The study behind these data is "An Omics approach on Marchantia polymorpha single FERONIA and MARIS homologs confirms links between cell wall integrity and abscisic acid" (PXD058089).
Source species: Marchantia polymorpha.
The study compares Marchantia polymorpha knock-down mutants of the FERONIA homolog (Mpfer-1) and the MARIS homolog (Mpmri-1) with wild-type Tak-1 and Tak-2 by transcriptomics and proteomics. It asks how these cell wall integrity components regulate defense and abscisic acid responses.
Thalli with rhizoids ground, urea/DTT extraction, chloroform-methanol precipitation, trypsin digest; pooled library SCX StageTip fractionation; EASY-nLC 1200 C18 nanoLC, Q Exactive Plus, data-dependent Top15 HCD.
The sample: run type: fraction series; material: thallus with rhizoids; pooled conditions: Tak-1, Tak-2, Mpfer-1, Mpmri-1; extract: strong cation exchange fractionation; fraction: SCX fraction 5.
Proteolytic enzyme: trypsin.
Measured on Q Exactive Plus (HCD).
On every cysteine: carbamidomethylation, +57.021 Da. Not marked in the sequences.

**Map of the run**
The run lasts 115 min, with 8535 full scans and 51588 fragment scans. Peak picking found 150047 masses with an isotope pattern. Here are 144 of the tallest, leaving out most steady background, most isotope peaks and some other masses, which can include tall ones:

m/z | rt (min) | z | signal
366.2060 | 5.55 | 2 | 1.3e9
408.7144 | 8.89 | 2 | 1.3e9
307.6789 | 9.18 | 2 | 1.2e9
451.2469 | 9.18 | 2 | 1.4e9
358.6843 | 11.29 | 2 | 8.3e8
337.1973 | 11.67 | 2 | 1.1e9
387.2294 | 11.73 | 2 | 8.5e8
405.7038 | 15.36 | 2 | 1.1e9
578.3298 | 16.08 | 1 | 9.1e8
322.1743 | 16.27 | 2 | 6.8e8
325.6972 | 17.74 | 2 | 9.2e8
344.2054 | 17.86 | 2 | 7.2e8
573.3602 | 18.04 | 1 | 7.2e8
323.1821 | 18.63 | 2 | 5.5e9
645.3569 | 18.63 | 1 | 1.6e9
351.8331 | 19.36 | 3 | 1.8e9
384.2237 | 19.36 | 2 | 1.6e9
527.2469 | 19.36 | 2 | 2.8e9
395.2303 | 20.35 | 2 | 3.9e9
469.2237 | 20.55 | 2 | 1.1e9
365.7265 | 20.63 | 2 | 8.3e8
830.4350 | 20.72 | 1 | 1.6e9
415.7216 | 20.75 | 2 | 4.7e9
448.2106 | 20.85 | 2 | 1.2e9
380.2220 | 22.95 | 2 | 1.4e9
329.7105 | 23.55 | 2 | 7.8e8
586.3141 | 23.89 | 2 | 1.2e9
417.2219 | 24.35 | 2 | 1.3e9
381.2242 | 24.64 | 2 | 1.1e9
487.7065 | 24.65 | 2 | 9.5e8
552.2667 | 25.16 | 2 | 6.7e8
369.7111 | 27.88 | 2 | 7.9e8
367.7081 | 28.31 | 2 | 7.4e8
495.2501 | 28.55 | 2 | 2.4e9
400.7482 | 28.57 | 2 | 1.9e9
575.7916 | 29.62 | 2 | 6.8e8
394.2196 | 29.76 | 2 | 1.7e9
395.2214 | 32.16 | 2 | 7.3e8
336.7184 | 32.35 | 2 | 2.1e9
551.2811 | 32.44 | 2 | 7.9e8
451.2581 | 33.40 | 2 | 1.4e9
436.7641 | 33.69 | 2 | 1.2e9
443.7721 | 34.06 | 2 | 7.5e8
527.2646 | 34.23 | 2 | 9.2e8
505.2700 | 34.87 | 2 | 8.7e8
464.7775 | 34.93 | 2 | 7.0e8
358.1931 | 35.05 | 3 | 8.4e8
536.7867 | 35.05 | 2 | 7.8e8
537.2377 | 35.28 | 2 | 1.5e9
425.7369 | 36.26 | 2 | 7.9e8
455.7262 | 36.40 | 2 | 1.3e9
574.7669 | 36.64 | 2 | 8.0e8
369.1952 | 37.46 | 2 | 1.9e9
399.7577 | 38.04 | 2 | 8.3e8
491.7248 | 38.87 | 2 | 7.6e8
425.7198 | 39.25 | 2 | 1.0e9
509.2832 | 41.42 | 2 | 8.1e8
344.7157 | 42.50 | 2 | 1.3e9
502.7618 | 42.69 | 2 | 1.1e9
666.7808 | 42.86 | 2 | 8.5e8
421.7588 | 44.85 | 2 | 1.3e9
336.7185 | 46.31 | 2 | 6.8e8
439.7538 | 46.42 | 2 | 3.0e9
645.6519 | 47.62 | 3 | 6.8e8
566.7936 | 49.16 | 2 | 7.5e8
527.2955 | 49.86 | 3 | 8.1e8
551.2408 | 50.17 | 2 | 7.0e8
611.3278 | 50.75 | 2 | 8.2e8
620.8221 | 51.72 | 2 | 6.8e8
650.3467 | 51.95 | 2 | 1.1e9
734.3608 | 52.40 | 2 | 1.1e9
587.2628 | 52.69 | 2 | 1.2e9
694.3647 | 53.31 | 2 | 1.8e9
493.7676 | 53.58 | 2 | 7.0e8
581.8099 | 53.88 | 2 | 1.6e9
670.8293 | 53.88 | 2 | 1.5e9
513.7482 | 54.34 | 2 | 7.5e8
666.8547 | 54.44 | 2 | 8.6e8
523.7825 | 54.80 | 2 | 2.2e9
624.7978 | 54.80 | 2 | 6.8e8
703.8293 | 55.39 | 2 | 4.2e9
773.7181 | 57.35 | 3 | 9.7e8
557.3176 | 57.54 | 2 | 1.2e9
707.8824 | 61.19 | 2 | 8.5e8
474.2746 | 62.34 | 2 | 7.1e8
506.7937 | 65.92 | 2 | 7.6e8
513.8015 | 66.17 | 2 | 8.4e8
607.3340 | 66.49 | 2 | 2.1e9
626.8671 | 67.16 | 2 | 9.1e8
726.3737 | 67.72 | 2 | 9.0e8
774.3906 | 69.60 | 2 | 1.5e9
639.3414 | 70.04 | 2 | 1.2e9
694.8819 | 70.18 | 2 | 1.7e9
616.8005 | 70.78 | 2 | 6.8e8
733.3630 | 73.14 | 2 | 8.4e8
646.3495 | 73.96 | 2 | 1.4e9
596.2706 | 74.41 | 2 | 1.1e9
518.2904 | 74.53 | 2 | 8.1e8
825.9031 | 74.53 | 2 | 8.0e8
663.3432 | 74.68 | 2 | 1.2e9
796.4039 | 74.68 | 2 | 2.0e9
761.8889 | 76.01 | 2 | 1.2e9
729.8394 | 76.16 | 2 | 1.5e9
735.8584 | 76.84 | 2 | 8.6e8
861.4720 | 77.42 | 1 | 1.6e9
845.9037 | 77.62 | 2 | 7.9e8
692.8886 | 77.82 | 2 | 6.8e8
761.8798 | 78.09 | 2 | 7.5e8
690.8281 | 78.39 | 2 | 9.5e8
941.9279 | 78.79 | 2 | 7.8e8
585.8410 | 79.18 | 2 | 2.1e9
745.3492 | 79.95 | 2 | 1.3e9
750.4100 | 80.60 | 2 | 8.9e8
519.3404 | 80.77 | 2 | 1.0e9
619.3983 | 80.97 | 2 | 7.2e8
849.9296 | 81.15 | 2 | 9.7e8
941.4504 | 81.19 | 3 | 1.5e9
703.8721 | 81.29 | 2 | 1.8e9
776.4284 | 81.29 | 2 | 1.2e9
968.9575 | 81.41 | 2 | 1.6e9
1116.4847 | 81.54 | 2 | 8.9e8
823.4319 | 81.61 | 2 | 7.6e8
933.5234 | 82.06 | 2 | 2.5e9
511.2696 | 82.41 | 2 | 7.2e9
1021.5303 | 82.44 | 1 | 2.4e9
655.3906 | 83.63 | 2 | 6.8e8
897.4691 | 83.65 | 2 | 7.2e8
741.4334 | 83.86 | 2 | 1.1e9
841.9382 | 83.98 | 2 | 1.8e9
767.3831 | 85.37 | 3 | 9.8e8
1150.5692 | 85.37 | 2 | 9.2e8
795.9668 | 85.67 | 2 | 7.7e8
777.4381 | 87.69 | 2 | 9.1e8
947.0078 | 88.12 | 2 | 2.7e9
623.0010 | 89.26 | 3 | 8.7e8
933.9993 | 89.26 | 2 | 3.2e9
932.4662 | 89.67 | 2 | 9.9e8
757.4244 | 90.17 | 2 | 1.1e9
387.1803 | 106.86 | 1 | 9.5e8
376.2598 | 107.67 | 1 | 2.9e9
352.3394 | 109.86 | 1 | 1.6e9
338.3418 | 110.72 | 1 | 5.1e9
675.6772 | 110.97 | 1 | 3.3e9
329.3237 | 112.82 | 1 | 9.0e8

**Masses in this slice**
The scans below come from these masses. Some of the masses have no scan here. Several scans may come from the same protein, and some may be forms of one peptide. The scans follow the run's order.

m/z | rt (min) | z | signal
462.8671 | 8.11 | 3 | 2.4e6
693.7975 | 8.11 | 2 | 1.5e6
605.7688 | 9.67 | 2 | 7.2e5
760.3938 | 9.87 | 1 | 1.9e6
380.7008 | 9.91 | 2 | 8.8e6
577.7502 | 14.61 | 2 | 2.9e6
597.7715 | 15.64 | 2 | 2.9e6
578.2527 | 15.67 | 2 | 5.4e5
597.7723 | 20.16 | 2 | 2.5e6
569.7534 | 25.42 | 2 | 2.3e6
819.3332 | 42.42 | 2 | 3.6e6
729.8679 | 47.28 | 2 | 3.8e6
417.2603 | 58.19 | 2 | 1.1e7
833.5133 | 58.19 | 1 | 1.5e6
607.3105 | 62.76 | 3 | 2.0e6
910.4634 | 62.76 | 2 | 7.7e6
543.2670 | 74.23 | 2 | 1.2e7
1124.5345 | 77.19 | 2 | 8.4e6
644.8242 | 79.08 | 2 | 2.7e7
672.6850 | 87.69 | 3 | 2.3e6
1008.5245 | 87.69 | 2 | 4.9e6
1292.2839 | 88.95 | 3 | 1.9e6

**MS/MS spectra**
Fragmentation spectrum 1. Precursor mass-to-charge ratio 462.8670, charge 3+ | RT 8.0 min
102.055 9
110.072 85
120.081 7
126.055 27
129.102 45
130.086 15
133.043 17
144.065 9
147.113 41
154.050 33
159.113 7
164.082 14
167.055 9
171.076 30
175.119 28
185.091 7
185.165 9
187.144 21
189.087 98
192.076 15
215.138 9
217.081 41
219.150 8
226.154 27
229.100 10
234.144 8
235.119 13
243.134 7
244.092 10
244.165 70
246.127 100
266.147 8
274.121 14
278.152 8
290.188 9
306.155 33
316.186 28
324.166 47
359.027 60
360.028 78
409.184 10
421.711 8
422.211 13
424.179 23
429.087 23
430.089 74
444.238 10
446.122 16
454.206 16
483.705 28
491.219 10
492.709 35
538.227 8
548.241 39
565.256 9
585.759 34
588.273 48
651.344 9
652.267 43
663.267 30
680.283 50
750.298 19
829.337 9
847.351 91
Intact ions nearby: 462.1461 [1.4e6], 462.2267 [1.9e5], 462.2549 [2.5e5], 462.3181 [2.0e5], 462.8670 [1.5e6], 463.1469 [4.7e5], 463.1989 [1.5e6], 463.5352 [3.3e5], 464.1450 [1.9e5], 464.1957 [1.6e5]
Peak assignments: 102.055 (imm. E) | 110.072 (imm. H) | 175.119 (y1) | 189.087 (a2) | 217.081 (b2) | 306.155 (int SVH-H2O) | 324.166 (int SVH) | 424.179 (y9²⁺) | 483.705 (y10-H2O²⁺) | 491.219 (y5) | 492.709 (y10²⁺) | 548.241 (y6) | 585.759 (y12²⁺) | 663.267 (y7) | 750.298 (y8) | 829.337 (y9-H2O) | 847.351 (y9)
Assignment: SESVHPSN[+0.9840]GGGSDR
P(correct): 99%
From: FYVE-type domain-containing protein (Mp_6g06950, A0AAF6BPB7)

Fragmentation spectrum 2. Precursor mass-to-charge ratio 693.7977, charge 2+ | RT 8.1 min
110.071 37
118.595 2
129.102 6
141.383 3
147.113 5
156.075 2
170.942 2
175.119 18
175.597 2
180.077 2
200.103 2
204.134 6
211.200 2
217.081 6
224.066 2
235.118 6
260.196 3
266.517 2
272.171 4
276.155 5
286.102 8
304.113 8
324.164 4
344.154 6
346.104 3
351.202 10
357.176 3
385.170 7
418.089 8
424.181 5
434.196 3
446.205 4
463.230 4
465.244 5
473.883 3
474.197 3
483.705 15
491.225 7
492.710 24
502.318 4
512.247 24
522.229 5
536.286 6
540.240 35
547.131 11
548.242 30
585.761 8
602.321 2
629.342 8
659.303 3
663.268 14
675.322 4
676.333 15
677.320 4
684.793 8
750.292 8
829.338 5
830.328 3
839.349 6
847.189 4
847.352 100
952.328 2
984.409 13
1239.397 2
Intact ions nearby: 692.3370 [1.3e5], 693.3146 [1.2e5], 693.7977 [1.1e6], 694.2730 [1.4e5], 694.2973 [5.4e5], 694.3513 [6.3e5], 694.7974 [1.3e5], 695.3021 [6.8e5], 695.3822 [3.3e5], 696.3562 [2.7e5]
The same neutral mass as scan 1, in a different charge state and at about the same time. Shared peaks include scan 1's y5, y6, y7, y8, y9, y9²⁺, y10²⁺ and y12²⁺.
Peak assignments: 110.071 (imm. H) | 175.119 (y1) | 217.081 (b2) | 235.118 (int HP) | 286.102 (b3-H2O) | 304.113 (b3) | 324.164 (int SVH) | 385.170 (b4-H2O) | 424.181 (y9²⁺) | 434.196 (y4) | 474.197 (y5-NH3) | 483.705 (y10-H2O²⁺) | 491.225 (y5) | 492.710 (y10²⁺) | 512.247 (a5) | 522.229 (b5-H2O) | 540.240 (b5) | 548.242 (y6) | 585.761 (y12²⁺) | 663.268 (y7) | 684.793 (precursor-H2O²⁺) | 750.292 (y8) | 829.338 (y9-H2O) | 830.328 (y9-NH3) | 839.349 (b8) | 847.352 (y9) | 984.409 (y10)
Assignment: SESVHPSN[+0.9840]GGGSDR
P(correct): 99%
From: FYVE-type domain-containing protein (Mp_6g06950, A0AAF6BPB7)

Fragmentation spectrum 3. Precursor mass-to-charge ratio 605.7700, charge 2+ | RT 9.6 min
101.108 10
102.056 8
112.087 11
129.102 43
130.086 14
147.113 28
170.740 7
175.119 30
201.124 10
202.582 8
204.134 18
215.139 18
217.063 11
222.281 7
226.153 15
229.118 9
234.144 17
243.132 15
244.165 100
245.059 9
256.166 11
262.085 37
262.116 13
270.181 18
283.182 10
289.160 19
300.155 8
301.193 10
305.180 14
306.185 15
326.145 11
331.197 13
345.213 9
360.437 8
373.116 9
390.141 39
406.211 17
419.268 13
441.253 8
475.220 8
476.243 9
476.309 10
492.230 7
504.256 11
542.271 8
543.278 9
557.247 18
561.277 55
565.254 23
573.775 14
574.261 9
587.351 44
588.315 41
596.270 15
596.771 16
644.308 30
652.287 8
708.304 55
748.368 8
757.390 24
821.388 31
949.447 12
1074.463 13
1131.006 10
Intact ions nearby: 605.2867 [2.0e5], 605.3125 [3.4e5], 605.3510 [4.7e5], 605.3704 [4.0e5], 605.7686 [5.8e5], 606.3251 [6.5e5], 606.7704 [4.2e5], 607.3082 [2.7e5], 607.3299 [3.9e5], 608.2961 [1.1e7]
Peak assignments: 112.087 (imm. R-NH3) | 175.119 (y1) | 245.059 (b2-NH3) | 262.085 (b2) | 289.160 (y3) | 326.145 (b3-CH4SO) | 373.116 (b3-NH3) | 390.141 (b3) | 475.220 (y9²⁺) | 504.256 (y5) | 561.277 (y6) | 644.308 (y7-CH4SO) | 708.304 (y7) | 757.390 (y8-CH4SO) | 821.388 (y8) | 949.447 (y9)
Assignment: M[+15.9949]NQIM[+15.9949]GSQGGR
P(correct): 99%
From: Exocyst complex component Sec8 (AXG93_197s1040, A0A176VWR5)

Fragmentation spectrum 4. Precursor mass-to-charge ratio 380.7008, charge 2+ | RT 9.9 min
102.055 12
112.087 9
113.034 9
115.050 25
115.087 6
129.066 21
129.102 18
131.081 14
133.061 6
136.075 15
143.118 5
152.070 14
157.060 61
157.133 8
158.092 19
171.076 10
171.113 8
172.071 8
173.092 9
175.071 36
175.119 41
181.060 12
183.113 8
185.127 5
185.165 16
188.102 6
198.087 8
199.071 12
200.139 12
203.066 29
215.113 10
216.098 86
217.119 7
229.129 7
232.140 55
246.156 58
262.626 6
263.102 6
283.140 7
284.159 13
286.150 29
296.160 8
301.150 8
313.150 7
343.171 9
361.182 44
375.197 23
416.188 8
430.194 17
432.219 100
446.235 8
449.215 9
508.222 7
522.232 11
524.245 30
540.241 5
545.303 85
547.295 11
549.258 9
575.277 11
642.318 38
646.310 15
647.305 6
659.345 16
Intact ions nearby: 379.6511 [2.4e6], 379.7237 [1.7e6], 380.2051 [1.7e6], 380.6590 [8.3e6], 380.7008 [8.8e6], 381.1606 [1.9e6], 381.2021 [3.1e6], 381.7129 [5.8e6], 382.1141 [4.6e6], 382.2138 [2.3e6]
Peak assignments: 102.055 (imm. E) | 112.087 (imm. R-NH3) | 143.118 (int LG-CO) | 158.092 (y1-NH3) | 171.113 (int LG) | 175.119 (y1) | 188.102 (a2) | 198.087 (b2-H2O) | 199.071 (b2-NH3) | 216.098 (b2) | 229.129 (y2-NH3) | 246.156 (y2) | 375.197 (y3) | 432.219 (y4) | 545.303 (y5) | 642.318 (y6-NH3) | 659.345 (y6)
Assignment: TNLGEAR
P(correct): 99%
From: Exocyst complex component Sec8 (AXG93_197s1040, A0A176VWR5)

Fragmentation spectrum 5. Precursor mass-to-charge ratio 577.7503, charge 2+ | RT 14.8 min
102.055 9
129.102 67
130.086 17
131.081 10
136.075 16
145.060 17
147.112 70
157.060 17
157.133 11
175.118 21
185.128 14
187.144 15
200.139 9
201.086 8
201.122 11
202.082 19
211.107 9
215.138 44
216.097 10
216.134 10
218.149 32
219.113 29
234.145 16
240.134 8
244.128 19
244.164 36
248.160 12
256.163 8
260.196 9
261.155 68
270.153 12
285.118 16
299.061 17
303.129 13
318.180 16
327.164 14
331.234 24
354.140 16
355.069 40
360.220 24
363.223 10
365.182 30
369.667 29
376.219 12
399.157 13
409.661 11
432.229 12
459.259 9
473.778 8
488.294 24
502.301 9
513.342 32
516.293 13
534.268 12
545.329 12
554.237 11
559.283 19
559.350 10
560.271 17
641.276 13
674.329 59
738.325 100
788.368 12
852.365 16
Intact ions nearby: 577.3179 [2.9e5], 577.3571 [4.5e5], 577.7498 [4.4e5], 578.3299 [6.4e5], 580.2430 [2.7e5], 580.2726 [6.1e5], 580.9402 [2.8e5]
Peak assignments: 145.060 (b2) | 175.118 (y1) | 202.082 (b3) | 216.097 (int GGT) | 285.118 (b4-H2O) | 303.129 (b4) | 369.667 (y6²⁺) | 399.157 (b5-H2O) | 554.237 (y4) | 641.276 (y5) | 674.329 (y6-CH4SO) | 738.325 (y6) | 788.368 (y7-CH4SO) | 852.365 (y7)
Assignment: SGGTNPSMM[+15.9949]TR
P(correct): 60%
Also possible: SGGTNPSM[+15.9949]MTR [35%]
The fragments leave the site open.
From: Uncharacterized protein (AXG93_4876s1090, A0A176WC36)

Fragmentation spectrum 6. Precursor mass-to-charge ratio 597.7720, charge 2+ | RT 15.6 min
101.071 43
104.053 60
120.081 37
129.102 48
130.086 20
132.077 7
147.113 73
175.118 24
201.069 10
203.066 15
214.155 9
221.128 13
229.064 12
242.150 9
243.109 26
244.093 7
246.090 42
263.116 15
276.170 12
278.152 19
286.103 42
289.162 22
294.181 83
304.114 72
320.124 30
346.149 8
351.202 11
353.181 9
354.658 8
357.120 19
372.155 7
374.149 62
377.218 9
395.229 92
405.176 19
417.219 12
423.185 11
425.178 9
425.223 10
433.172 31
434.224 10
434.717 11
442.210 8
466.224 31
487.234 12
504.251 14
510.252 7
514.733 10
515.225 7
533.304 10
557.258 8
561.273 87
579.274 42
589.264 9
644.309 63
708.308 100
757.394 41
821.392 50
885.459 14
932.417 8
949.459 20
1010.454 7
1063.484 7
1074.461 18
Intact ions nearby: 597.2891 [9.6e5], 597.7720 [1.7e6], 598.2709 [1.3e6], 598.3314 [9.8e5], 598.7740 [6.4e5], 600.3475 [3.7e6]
Relative to scan 3, this peptide measures about 16.00 Da lighter. The peaks in common include that scan's y1, y3, y5, y6, y7, y8 and y9. Moved by the same mass: that scan's b2 to 246.090, b3 to 374.149.
Peak assignments: 101.071 (imm. Q) | 104.053 (imm. M) | 175.118 (y1) | 229.064 (b2-NH3) | 243.109 (int QGG) | 246.090 (b2) | 289.162 (y3) | 346.149 (a3) | 354.658 (y7²⁺) | 357.120 (b3-NH3) | 374.149 (b3) | 405.176 (int IM[+15.9949]GS) | 417.219 (y4) | 466.224 (y9-H2O²⁺) | 487.234 (b4) | 504.251 (y5) | 561.273 (y6) | 644.309 (y7-CH4SO) | 708.308 (y7) | 757.394 (y8-CH4SO) | 821.392 (y8) | 932.417 (y9-NH3) | 949.459 (y9) | 1063.484 (y10)
Assignment: MNQIM[+15.9949]GSQGGR
P(correct): 99%
From: Exocyst complex component Sec8 (AXG93_197s1040, A0A176VWR5)

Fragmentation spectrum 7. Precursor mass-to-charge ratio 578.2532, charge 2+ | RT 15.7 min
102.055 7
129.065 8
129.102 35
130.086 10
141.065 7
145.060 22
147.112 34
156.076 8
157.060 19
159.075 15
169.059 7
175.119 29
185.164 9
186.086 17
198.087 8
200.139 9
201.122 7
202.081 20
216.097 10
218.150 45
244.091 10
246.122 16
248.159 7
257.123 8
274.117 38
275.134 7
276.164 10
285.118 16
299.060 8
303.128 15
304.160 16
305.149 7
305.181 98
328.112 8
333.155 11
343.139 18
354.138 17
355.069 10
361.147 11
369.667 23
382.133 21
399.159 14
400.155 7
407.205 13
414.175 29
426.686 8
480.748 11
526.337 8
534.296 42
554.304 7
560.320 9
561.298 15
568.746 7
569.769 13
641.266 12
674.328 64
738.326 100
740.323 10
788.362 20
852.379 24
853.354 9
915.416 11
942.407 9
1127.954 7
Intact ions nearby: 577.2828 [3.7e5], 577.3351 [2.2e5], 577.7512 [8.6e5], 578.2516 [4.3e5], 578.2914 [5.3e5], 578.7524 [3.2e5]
Peak assignments: 145.060 (b2) | 175.119 (y1) | 198.087 (int GGT-H2O) | 202.081 (b3) | 216.097 (int GGT) | 275.134 (a4) | 276.164 (y2) | 285.118 (b4-H2O) | 303.128 (b4) | 361.147 (y6-NH3²⁺) | 369.667 (y6²⁺) | 399.159 (b5-H2O) | 407.205 (y3) | 426.686 (y7²⁺) | 568.746 (precursor-H2O²⁺) | 641.266 (y5) | 674.328 (y6-CH4SO) | 738.326 (y6) | 788.362 (y7-CH4SO) | 852.379 (y7)
Assignment: SGGTNPSM[+15.9949]MTR isolated at M+1
P(correct): 90%
Also possible: SGGTNPSMM[+15.9949]TR isolated at M+1 [5%]
The fragments leave the site open.
From: Uncharacterized protein (AXG93_4876s1090, A0A176WC36)

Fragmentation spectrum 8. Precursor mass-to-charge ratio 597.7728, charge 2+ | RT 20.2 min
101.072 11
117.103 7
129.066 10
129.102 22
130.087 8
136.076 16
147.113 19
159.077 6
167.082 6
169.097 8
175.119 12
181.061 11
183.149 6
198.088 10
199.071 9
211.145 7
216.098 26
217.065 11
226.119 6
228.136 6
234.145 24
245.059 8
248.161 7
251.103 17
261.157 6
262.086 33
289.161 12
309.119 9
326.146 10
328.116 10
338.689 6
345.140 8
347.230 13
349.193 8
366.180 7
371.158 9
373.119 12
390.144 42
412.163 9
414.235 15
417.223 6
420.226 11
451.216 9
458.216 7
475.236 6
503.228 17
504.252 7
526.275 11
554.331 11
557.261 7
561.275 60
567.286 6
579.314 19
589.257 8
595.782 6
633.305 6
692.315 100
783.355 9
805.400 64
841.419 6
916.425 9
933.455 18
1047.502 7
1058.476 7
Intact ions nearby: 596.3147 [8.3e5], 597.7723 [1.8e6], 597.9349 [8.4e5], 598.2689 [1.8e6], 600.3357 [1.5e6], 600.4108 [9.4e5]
Same precursor as scan 6, but 5 min later. A modification may sit on another residue here, which would move the fragments between the two sites. Shared peaks include scan 6's y1, y3, y4, y5 and y6.
Peak assignments: 101.072 (imm. Q) | 175.119 (y1) | 198.088 (b2-CH4SO) | 216.098 (int SQ) | 245.059 (b2-NH3) | 262.086 (b2) | 289.161 (y3) | 326.146 (b3-CH4SO) | 373.119 (b3-NH3) | 390.144 (b3) | 417.223 (y4) | 475.236 (a4) | 503.228 (b4) | 504.252 (y5) | 561.275 (y6) | 589.257 (precursor-NH3²⁺) | 692.315 (y7) | 805.400 (y8) | 916.425 (y9-NH3) | 933.455 (y9) | 1047.502 (y10)
Assignment: M[+15.9949]NQIMGSQGGR
P(correct): 99%
From: Exocyst complex component Sec8 (AXG93_197s1040, A0A176VWR5)

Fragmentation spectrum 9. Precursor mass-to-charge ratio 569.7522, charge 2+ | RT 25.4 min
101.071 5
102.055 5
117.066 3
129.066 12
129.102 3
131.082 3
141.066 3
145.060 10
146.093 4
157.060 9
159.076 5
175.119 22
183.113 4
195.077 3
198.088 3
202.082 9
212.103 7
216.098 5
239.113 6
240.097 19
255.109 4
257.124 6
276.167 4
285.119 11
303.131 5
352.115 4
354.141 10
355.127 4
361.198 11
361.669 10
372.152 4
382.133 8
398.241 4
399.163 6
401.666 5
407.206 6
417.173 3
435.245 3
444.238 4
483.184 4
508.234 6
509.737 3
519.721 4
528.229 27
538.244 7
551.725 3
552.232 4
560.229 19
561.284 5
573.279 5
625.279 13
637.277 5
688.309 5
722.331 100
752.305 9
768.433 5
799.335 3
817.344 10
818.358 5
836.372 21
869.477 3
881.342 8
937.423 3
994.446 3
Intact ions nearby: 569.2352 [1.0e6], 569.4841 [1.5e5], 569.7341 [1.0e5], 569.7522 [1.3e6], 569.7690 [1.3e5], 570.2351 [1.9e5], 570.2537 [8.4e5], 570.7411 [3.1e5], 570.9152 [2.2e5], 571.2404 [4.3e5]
Peak assignments: 117.066 (a2) | 131.082 (int GT-CO) | 141.066 (int GT-H2O) | 145.060 (b2) | 159.076 (int GT) | 175.119 (y1) | 198.088 (int TN-H2O) | 202.082 (b3) | 212.103 (int NP) | 216.098 (int TN) | 276.167 (y2) | 285.119 (b4-H2O) | 303.131 (b4) | 361.669 (y6²⁺) | 399.163 (b5-H2O) | 407.206 (y3) | 417.173 (b5) | 538.244 (y4) | 625.279 (y5) | 722.331 (y6) | 818.358 (y7-H2O) | 836.372 (y7) | 937.423 (y8) | 994.446 (y9)
Assignment: SGGTNPSMMTR
P(correct): 99%
From: Uncharacterized protein (AXG93_4876s1090, A0A176WC36)

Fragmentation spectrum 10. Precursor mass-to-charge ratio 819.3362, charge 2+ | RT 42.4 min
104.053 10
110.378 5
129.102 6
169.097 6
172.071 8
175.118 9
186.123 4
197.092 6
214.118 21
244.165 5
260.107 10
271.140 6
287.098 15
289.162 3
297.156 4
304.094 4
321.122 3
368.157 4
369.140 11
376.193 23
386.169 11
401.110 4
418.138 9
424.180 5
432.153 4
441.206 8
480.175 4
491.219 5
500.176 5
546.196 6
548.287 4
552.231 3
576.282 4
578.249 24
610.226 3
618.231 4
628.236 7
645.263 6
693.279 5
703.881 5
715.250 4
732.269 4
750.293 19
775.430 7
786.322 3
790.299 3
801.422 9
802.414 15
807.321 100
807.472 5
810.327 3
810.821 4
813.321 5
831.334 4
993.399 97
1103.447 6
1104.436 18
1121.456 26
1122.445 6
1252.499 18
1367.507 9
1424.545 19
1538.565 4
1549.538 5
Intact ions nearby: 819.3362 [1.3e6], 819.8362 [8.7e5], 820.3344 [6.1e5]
Peak assignments: 104.053 (imm. M) | 172.071 (int NG) | 175.118 (y1) | 186.123 (a2) | 197.092 (b2-NH3) | 214.118 (b2) | 260.107 (int MQ) | 271.140 (b3) | 287.098 (int NGD) | 289.162 (y2) | 304.094 (int GDM) | 368.157 (b4-H2O) | 369.140 (b4-NH3) | 376.193 (y3) | 386.169 (b4) | 418.138 (int NGDM) | 432.153 (int GDMQ) | 491.219 (y4) | 500.176 (b5-NH3) | 552.231 (y10-H2O²⁺) | 578.249 (y5) | 618.231 (y11-NH3²⁺) | 628.236 (b6-NH3) | 645.263 (b6) | 693.279 (y6) | 750.293 (y7) | 790.299 (y8-NH3) | 807.321 (y8) | 810.327 (precursor-H2O²⁺) | 810.821 (precursor-NH3²⁺) | 831.334 (b7) | 993.399 (y9) | 1103.447 (y10-H2O) | 1104.436 (y10-NH3) | 1121.456 (y10) | 1252.499 (y11) | 1367.507 (y12) | 1424.545 (y13)
Assignment: VNGDMQWGGDSDSNR
P(correct): 99%
From: Exocyst complex component Sec8 (AXG93_197s1040, A0A176VWR5)

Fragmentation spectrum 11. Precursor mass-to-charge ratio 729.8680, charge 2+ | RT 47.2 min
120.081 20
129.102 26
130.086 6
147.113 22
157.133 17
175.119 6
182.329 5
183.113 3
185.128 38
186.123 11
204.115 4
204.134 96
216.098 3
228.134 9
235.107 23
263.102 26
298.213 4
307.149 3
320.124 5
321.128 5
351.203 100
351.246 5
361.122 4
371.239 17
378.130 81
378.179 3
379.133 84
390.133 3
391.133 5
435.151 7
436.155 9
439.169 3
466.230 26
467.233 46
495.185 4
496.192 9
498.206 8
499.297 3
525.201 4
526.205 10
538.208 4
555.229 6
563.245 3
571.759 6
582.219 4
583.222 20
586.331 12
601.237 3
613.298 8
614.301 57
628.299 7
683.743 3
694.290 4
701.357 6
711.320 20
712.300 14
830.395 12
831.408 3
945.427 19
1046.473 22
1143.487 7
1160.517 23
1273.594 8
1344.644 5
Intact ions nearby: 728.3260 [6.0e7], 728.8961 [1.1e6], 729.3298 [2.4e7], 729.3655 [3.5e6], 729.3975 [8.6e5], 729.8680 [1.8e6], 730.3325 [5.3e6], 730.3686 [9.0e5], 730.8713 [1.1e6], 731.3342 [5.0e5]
Peak assignments: 157.133 (a2) | 175.119 (y1) | 185.128 (b2) | 298.213 (b3) | 371.239 (y3) | 499.297 (y4) | 571.759 (y10-H2O²⁺) | 586.331 (y5) | 628.299 (y11-H2O²⁺) | 701.357 (y6) | 830.395 (y7) | 945.427 (y8) | 1046.473 (y9) | 1143.487 (y10-NH3) | 1160.517 (y10) | 1273.594 (y11) | 1344.644 (y12)
Assignment: IALNTDEDSQPVR isolated at M+1
P(correct): 99%
From: FYVE-type domain-containing protein (Mp_6g06950, A0AAF6BPB7)

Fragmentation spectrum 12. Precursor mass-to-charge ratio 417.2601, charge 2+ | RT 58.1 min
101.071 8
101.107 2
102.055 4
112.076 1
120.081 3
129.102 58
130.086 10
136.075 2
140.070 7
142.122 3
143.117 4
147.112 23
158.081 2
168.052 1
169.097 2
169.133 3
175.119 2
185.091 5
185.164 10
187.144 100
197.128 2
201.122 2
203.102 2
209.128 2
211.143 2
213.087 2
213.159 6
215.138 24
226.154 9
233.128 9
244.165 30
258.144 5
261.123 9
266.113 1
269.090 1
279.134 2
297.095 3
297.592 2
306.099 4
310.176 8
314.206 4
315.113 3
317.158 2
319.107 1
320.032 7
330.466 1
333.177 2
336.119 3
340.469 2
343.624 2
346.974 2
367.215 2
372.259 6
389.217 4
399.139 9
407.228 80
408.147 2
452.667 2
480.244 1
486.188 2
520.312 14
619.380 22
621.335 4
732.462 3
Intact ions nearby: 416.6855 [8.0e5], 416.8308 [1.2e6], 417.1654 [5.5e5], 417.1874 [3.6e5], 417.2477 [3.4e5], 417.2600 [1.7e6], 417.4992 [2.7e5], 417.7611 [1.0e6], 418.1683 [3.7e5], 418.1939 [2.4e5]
Peak assignments: 101.107 (imm. K) | 129.102 (y1-H2O) | 130.086 (y1-NH3) | 136.075 (imm. Y) | 147.112 (y1) | 185.164 (int LV-CO) | 187.144 (a2) | 197.128 (b2-H2O) | 211.143 (int IP) | 213.159 (int LV) | 215.138 (b2) | 233.128 (int PY-CO) | 261.123 (int PY) | 310.176 (y2) | 314.206 (b3) | 389.217 (y3-H2O) | 407.228 (y3) | 520.312 (y4) | 619.380 (y5) | 732.462 (y6)
Assignment: TLVIPYK
P(correct): 99%
From: Uncharacterized protein (AXG93_4876s1090, A0A176WC36)

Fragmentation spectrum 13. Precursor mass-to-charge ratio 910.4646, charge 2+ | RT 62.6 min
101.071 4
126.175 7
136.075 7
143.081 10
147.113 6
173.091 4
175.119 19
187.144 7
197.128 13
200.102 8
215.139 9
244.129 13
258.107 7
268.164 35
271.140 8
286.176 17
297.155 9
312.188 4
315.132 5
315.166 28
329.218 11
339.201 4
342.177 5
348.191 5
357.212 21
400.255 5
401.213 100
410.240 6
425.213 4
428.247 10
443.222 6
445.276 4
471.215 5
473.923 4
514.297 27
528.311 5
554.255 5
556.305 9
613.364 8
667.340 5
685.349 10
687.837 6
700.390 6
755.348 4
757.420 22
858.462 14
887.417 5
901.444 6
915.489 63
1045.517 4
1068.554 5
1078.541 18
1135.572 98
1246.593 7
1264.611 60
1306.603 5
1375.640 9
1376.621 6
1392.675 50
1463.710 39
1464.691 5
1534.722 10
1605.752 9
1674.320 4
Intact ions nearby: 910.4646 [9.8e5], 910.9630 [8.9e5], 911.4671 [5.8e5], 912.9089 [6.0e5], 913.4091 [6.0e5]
Peak assignments: 101.071 (imm. Q) | 136.075 (imm. Y) | 143.081 (int AA) | 173.091 (int TA) | 175.119 (y1) | 187.144 (a2) | 197.128 (b2-H2O) | 200.102 (int AQ) | 215.139 (b2) | 244.129 (int TAA) | 258.107 (int QE) | 268.164 (b3-H2O) | 271.140 (int AAQ) | 286.176 (b3) | 315.132 (int QEG) | 315.166 (int TAAA) | 329.218 (a4) | 339.201 (b4-H2O) | 342.177 (int AAAQ) | 357.212 (b4) | 400.255 (a5) | 401.213 (y3) | 410.240 (b5-H2O) | 428.247 (b5) | 514.297 (y4) | 528.311 (a6) | 556.305 (b6) | 613.364 (y5) | 667.340 (b7-H2O) | 685.349 (b7) | 687.837 (y13-H2O²⁺) | 700.390 (y6) | 757.420 (y7) | 858.462 (y8) | 887.417 (b9-H2O) | 901.444 (precursor-H2O²⁺) | 915.489 (y9) | 1078.541 (y10) | 1135.572 (y11) | 1246.593 (y12-H2O) | 1264.611 (y12) | 1306.603 (b14) | 1375.640 (y13-NH3) | 1392.675 (y13) | 1463.710 (y14) | 1534.722 (y15)
Assignment: ITAAAQEGYGTGSVLPER
P(correct): 99%
From: Exocyst complex component Sec8 (AXG93_197s1040, A0A176VWR5)

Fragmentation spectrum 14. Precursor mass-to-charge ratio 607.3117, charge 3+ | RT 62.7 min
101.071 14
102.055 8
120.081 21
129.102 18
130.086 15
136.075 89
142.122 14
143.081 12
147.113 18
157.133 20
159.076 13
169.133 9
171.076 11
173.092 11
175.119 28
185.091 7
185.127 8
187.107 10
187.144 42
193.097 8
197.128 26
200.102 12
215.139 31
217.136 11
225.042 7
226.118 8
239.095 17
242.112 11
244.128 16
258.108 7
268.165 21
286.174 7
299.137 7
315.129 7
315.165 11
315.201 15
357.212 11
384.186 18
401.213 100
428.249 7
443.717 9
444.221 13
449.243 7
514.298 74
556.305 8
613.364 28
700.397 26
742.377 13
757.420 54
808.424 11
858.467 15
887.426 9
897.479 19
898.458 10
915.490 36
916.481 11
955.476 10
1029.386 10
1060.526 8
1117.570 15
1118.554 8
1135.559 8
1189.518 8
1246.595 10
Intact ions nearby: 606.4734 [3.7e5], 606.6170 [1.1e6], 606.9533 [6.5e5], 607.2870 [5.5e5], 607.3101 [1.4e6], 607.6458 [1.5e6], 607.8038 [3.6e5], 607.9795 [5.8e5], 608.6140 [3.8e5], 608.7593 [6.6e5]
Same neutral mass as scan 13, in a different charge state and at about the same time. Shared peaks include scan 13's y3, y4, y5, y6, y7, y8, y9 and y11.
Peak assignments: 101.071 (imm. Q) | 102.055 (imm. E) | 136.075 (imm. Y) | 143.081 (int AA) | 159.076 (int GT) | 173.092 (int TA) | 175.119 (y1) | 187.107 (int SV) | 187.144 (a2) | 197.128 (b2-H2O) | 200.102 (int AQ) | 215.139 (b2) | 226.118 (int TAA-H2O) | 244.128 (int TAA) | 258.108 (int QE) | 268.165 (b3-H2O) | 286.174 (b3) | 315.129 (int QEG) | 315.165 (int TAAA) | 357.212 (b4) | 384.186 (y3-NH3) | 401.213 (y3) | 428.249 (b5) | 449.243 (y9-H2O²⁺) | 514.298 (y4) | 556.305 (b6) | 613.364 (y5) | 700.397 (y6) | 742.377 (b8) | 757.420 (y7) | 858.467 (y8) | 887.426 (b9-H2O) | 897.479 (y9-H2O) | 898.458 (y9-NH3) | 915.490 (y9) | 1060.526 (y10-H2O) | 1117.570 (y11-H2O) | 1118.554 (y11-NH3) | 1135.559 (y11) | 1246.595 (y12-H2O)
Assignment: ITAAAQEGYGTGSVLPER
P(correct): 99%
From: Exocyst complex component Sec8 (AXG93_197s1040, A0A176VWR5)

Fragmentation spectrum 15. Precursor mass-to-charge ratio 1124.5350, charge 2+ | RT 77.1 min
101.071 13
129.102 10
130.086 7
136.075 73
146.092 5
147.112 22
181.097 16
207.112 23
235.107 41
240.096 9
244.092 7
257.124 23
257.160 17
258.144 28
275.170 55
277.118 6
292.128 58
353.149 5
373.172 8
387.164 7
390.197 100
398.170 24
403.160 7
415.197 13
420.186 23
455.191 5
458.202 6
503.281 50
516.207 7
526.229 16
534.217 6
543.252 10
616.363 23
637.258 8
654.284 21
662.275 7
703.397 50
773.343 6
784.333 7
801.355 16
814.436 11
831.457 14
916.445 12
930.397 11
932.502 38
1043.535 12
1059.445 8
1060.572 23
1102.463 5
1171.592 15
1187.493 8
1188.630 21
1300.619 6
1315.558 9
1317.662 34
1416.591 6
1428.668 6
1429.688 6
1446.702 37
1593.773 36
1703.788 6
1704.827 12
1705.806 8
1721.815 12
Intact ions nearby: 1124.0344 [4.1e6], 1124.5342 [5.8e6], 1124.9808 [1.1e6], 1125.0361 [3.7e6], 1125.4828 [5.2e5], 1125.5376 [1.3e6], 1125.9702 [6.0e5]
Peak assignments: 101.071 (imm. Q) | 129.102 (y1-H2O) | 130.086 (y1-NH3) | 136.075 (imm. Y) | 147.112 (y1) | 207.112 (a2) | 235.107 (b2) | 244.092 (int DQ) | 257.124 (int QQ) | 257.160 (y2-H2O) | 258.144 (y2-NH3) | 275.170 (y2) | 277.118 (int FE) | 292.128 (int YQ) | 373.172 (y3-NH3) | 390.197 (y3) | 398.170 (b3) | 420.186 (int YQQ) | 455.191 (int YYQ) | 503.281 (y4) | 526.229 (b4) | 534.217 (int QFEE) | 616.363 (y5) | 637.258 (b5-NH3) | 654.284 (b5) | 703.397 (y6) | 784.333 (b6-NH3) | 801.355 (b6) | 814.436 (y7-NH3) | 831.457 (y7) | 916.445 (y15-H2O²⁺) | 930.397 (b7) | 932.502 (y8) | 1043.535 (y9-NH3) | 1059.445 (b8) | 1171.592 (y10-NH3) | 1187.493 (b9) | 1315.558 (b10) | 1317.662 (y11) | 1416.591 (b11) | 1429.688 (y12-NH3) | 1446.702 (y12) | 1593.773 (y13) | 1721.815 (y14)
Assignment: AYYQQFEEQQTQSLIDQK isolated at M+1
P(correct): 99%
From: Uncharacterized protein (AXG93_4461s1340, A0A176WRK4)

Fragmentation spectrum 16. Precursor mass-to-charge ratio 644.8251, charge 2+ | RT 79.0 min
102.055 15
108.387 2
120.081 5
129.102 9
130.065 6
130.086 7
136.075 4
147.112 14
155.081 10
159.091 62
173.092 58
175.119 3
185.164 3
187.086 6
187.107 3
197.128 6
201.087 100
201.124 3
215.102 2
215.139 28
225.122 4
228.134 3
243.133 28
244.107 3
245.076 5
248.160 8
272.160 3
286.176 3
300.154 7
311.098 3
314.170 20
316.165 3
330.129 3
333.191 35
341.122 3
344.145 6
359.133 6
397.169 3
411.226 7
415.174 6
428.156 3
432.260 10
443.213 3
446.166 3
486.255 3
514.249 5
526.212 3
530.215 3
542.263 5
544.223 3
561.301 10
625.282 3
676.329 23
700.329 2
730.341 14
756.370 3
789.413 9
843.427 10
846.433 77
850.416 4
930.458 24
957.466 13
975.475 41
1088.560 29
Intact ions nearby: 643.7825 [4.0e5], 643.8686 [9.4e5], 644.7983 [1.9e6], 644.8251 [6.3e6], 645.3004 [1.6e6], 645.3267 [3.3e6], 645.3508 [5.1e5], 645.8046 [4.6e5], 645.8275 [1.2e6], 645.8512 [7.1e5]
Peak assignments: 102.055 (imm. E) | 129.102 (y1-H2O) | 130.086 (y1-NH3) | 147.112 (y1) | 159.091 (imm. W) | 173.092 (a2) | 201.087 (b2) | 215.139 (int EL-CO) | 225.122 (int EL-H2O) | 243.133 (int EL) | 245.076 (int DE) | 286.176 (a3) | 300.154 (int LEG) | 314.170 (b3) | 316.165 (y2-NH3) | 333.191 (y2) | 344.145 (int DEV) | 432.260 (y3) | 443.213 (b4) | 561.301 (y4) | 676.329 (y5) | 789.413 (y6) | 846.433 (y7) | 957.466 (y8-H2O) | 975.475 (y8) | 1088.560 (y9)
Assignment: AELEGIDEVWK
P(correct): 99%
From: Exocyst complex component Sec8 (AXG93_197s1040, A0A176VWR5)

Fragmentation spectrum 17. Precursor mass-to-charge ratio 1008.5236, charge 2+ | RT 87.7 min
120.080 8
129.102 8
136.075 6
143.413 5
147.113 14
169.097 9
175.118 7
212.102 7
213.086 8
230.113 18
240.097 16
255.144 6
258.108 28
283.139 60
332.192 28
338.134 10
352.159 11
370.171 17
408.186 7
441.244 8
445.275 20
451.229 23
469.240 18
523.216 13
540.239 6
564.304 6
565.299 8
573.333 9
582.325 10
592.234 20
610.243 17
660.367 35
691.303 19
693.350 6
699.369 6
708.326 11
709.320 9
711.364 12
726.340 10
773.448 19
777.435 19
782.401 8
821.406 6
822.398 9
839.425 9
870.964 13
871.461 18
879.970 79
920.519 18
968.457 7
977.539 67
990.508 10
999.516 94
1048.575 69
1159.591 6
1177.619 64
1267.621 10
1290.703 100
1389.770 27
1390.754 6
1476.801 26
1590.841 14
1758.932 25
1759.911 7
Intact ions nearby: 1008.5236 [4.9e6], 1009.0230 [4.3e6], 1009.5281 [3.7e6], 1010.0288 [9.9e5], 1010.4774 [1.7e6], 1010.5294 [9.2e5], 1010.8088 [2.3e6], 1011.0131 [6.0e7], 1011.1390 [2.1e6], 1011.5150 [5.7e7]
Peak assignments: 120.080 (imm. F) | 129.102 (y1-H2O) | 147.113 (y1) | 169.097 (int PA) | 230.113 (a2) | 240.097 (b2-H2O) | 258.108 (b2) | 283.139 (int PAN) | 332.192 (y3) | 338.134 (b3-NH3) | 370.171 (int PANS) | 408.186 (b4-H2O) | 445.275 (y4) | 469.240 (int PANSV) | 523.216 (b5-NH3) | 540.239 (b5) | 573.333 (y5) | 582.325 (int PANSVL) | 610.243 (b6-NH3) | 660.367 (y6) | 708.326 (b7-H2O) | 709.320 (b7-NH3) | 726.340 (b7) | 773.448 (y7) | 821.406 (b8-H2O) | 822.398 (b8-NH3) | 839.425 (b8) | 870.964 (y17-H2O²⁺) | 871.461 (y17-NH3²⁺) | 879.970 (y17²⁺) | 920.519 (y8) | 968.457 (b9) | 977.539 (y9) | 999.516 (precursor-H2O²⁺) | 1048.575 (y10) | 1177.619 (y11) | 1290.703 (y12) | 1389.770 (y13) | 1476.801 (y14) | 1590.841 (y15) | 1758.932 (y17)
Assignment: QEPANSVLEAGFLSQLGQK
P(correct): 99%
From: Exocyst complex component Sec8 (AXG93_197s1040, A0A176VWR5)

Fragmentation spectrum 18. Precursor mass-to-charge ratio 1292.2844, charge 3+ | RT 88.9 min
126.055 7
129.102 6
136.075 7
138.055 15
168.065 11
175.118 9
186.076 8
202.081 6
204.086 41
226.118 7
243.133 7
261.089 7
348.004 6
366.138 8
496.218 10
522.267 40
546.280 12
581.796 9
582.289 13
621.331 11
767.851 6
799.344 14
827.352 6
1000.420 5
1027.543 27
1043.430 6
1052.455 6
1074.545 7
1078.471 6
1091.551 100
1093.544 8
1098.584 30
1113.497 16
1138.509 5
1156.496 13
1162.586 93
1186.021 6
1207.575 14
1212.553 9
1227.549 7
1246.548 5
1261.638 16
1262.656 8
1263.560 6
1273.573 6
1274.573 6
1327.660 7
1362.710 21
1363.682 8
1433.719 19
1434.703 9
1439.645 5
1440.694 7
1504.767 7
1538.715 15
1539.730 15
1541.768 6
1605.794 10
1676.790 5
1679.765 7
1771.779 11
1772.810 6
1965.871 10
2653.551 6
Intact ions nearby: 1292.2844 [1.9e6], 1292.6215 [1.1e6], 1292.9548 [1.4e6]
Peak assignments: 136.075 (imm. Y) | 175.118 (y1) | 202.081 (int SN) | 496.218 (y4) | 546.280 (y10²⁺) | 581.796 (y11²⁺) | 827.352 (b7) | 1027.543 (y10-CH4SO) | 1043.430 (b9) | 1074.545 (y21²⁺) | 1078.471 (b19²⁺) | 1091.551 (y10) | 1098.584 (y11-CH4SO) | 1138.509 (b10-H2O) | 1156.496 (b10) | 1162.586 (y11) | 1212.553 (b22-NH3²⁺) | 1261.638 (y12) | 1362.710 (y13) | 1433.719 (y14) | 1440.694 (b27²⁺) | 1504.767 (y15)
Assignment: GEYSYNLTDIPDKDDDISNITAATVAPTGNLLSM[+15.9949]SR isolated at M+1
P(correct): 85%
From: Exocyst complex component Sec8 (AXG93_197s1040, A0A176VWR5)

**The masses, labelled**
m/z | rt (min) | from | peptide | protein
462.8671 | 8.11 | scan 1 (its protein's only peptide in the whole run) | SESVHPSN[+0.9840]GGGSDR | FYVE-type domain-containing protein (A0AAF6BPB7) (rests on one peptide)
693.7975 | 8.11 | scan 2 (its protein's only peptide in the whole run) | SESVHPSN[+0.9840]GGGSDR | FYVE-type domain-containing protein (A0AAF6BPB7) (rests on one peptide)
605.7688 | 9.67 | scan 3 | M[+15.9949]NQIM[+15.9949]GSQGGR | Exocyst complex component Sec8 (A0A176VWR5)
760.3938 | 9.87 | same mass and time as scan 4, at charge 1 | TNLGEAR | Exocyst complex component Sec8 (A0A176VWR5)
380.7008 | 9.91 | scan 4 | TNLGEAR | Exocyst complex component Sec8 (A0A176VWR5)
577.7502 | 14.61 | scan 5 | SGGTNPSMM[+15.9949]TR (site uncertain) | Uncharacterized protein (A0A176WC36)
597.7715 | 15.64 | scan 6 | MNQIM[+15.9949]GSQGGR | Exocyst complex component Sec8 (A0A176VWR5)
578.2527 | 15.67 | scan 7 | SGGTNPSM[+15.9949]MTR isolated at M+1 (site uncertain) | Uncharacterized protein (A0A176WC36)
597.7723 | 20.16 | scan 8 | M[+15.9949]NQIMGSQGGR | Exocyst complex component Sec8 (A0A176VWR5)
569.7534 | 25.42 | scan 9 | SGGTNPSMMTR | Uncharacterized protein (A0A176WC36)
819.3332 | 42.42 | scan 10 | VNGDMQWGGDSDSNR | Exocyst complex component Sec8 (A0A176VWR5)
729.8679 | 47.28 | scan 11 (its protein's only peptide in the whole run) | IALNTDEDSQPVR isolated at M+1 | FYVE-type domain-containing protein (A0AAF6BPB7) (rests on one peptide)
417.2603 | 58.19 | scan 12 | TLVIPYK | Uncharacterized protein (A0A176WC36)
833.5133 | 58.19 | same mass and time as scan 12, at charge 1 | TLVIPYK | Uncharacterized protein (A0A176WC36)
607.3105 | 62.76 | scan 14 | ITAAAQEGYGTGSVLPER | Exocyst complex component Sec8 (A0A176VWR5)
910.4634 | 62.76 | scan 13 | ITAAAQEGYGTGSVLPER | Exocyst complex component Sec8 (A0A176VWR5)
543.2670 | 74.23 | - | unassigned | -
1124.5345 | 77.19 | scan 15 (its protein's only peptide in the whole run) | AYYQQFEEQQTQSLIDQK isolated at M+1 | Uncharacterized protein (A0A176WRK4) (rests on one peptide)
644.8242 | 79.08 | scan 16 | AELEGIDEVWK | Exocyst complex component Sec8 (A0A176VWR5)
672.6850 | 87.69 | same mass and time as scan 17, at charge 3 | QEPANSVLEAGFLSQLGQK | Exocyst complex component Sec8 (A0A176VWR5)
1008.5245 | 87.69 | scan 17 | QEPANSVLEAGFLSQLGQK | Exocyst complex component Sec8 (A0A176VWR5)
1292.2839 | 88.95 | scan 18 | GEYSYNLTDIPDKDDDISNITAATVAPTGNLLSM[+15.9949]SR isolated at M+1 | Exocyst complex component Sec8 (A0A176VWR5)

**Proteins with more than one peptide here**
- Scans 1, 2 and 11: 2 peptides of FYVE-type domain-containing protein (Mp_6g06950, A0AAF6BPB7). These scans cover residues 205-218 and 474-486 of its 656 residues.
- Scans 3, 4, 6, 8, 10, 13, 14, 16, 17 and 18: 7 peptides of Exocyst complex component Sec8 (AXG93_197s1040, A0A176VWR5). These scans cover residues 15-25, 99-105, 223-258, 509-523, 605-615, 619-636 and 796-814 of its 1099 residues.
- Scans 5, 7, 9 and 12: 2 peptides of Uncharacterized protein (AXG93_4876s1090, A0A176WC36). These scans cover residues 216-222 and 514-524 of its 718 residues.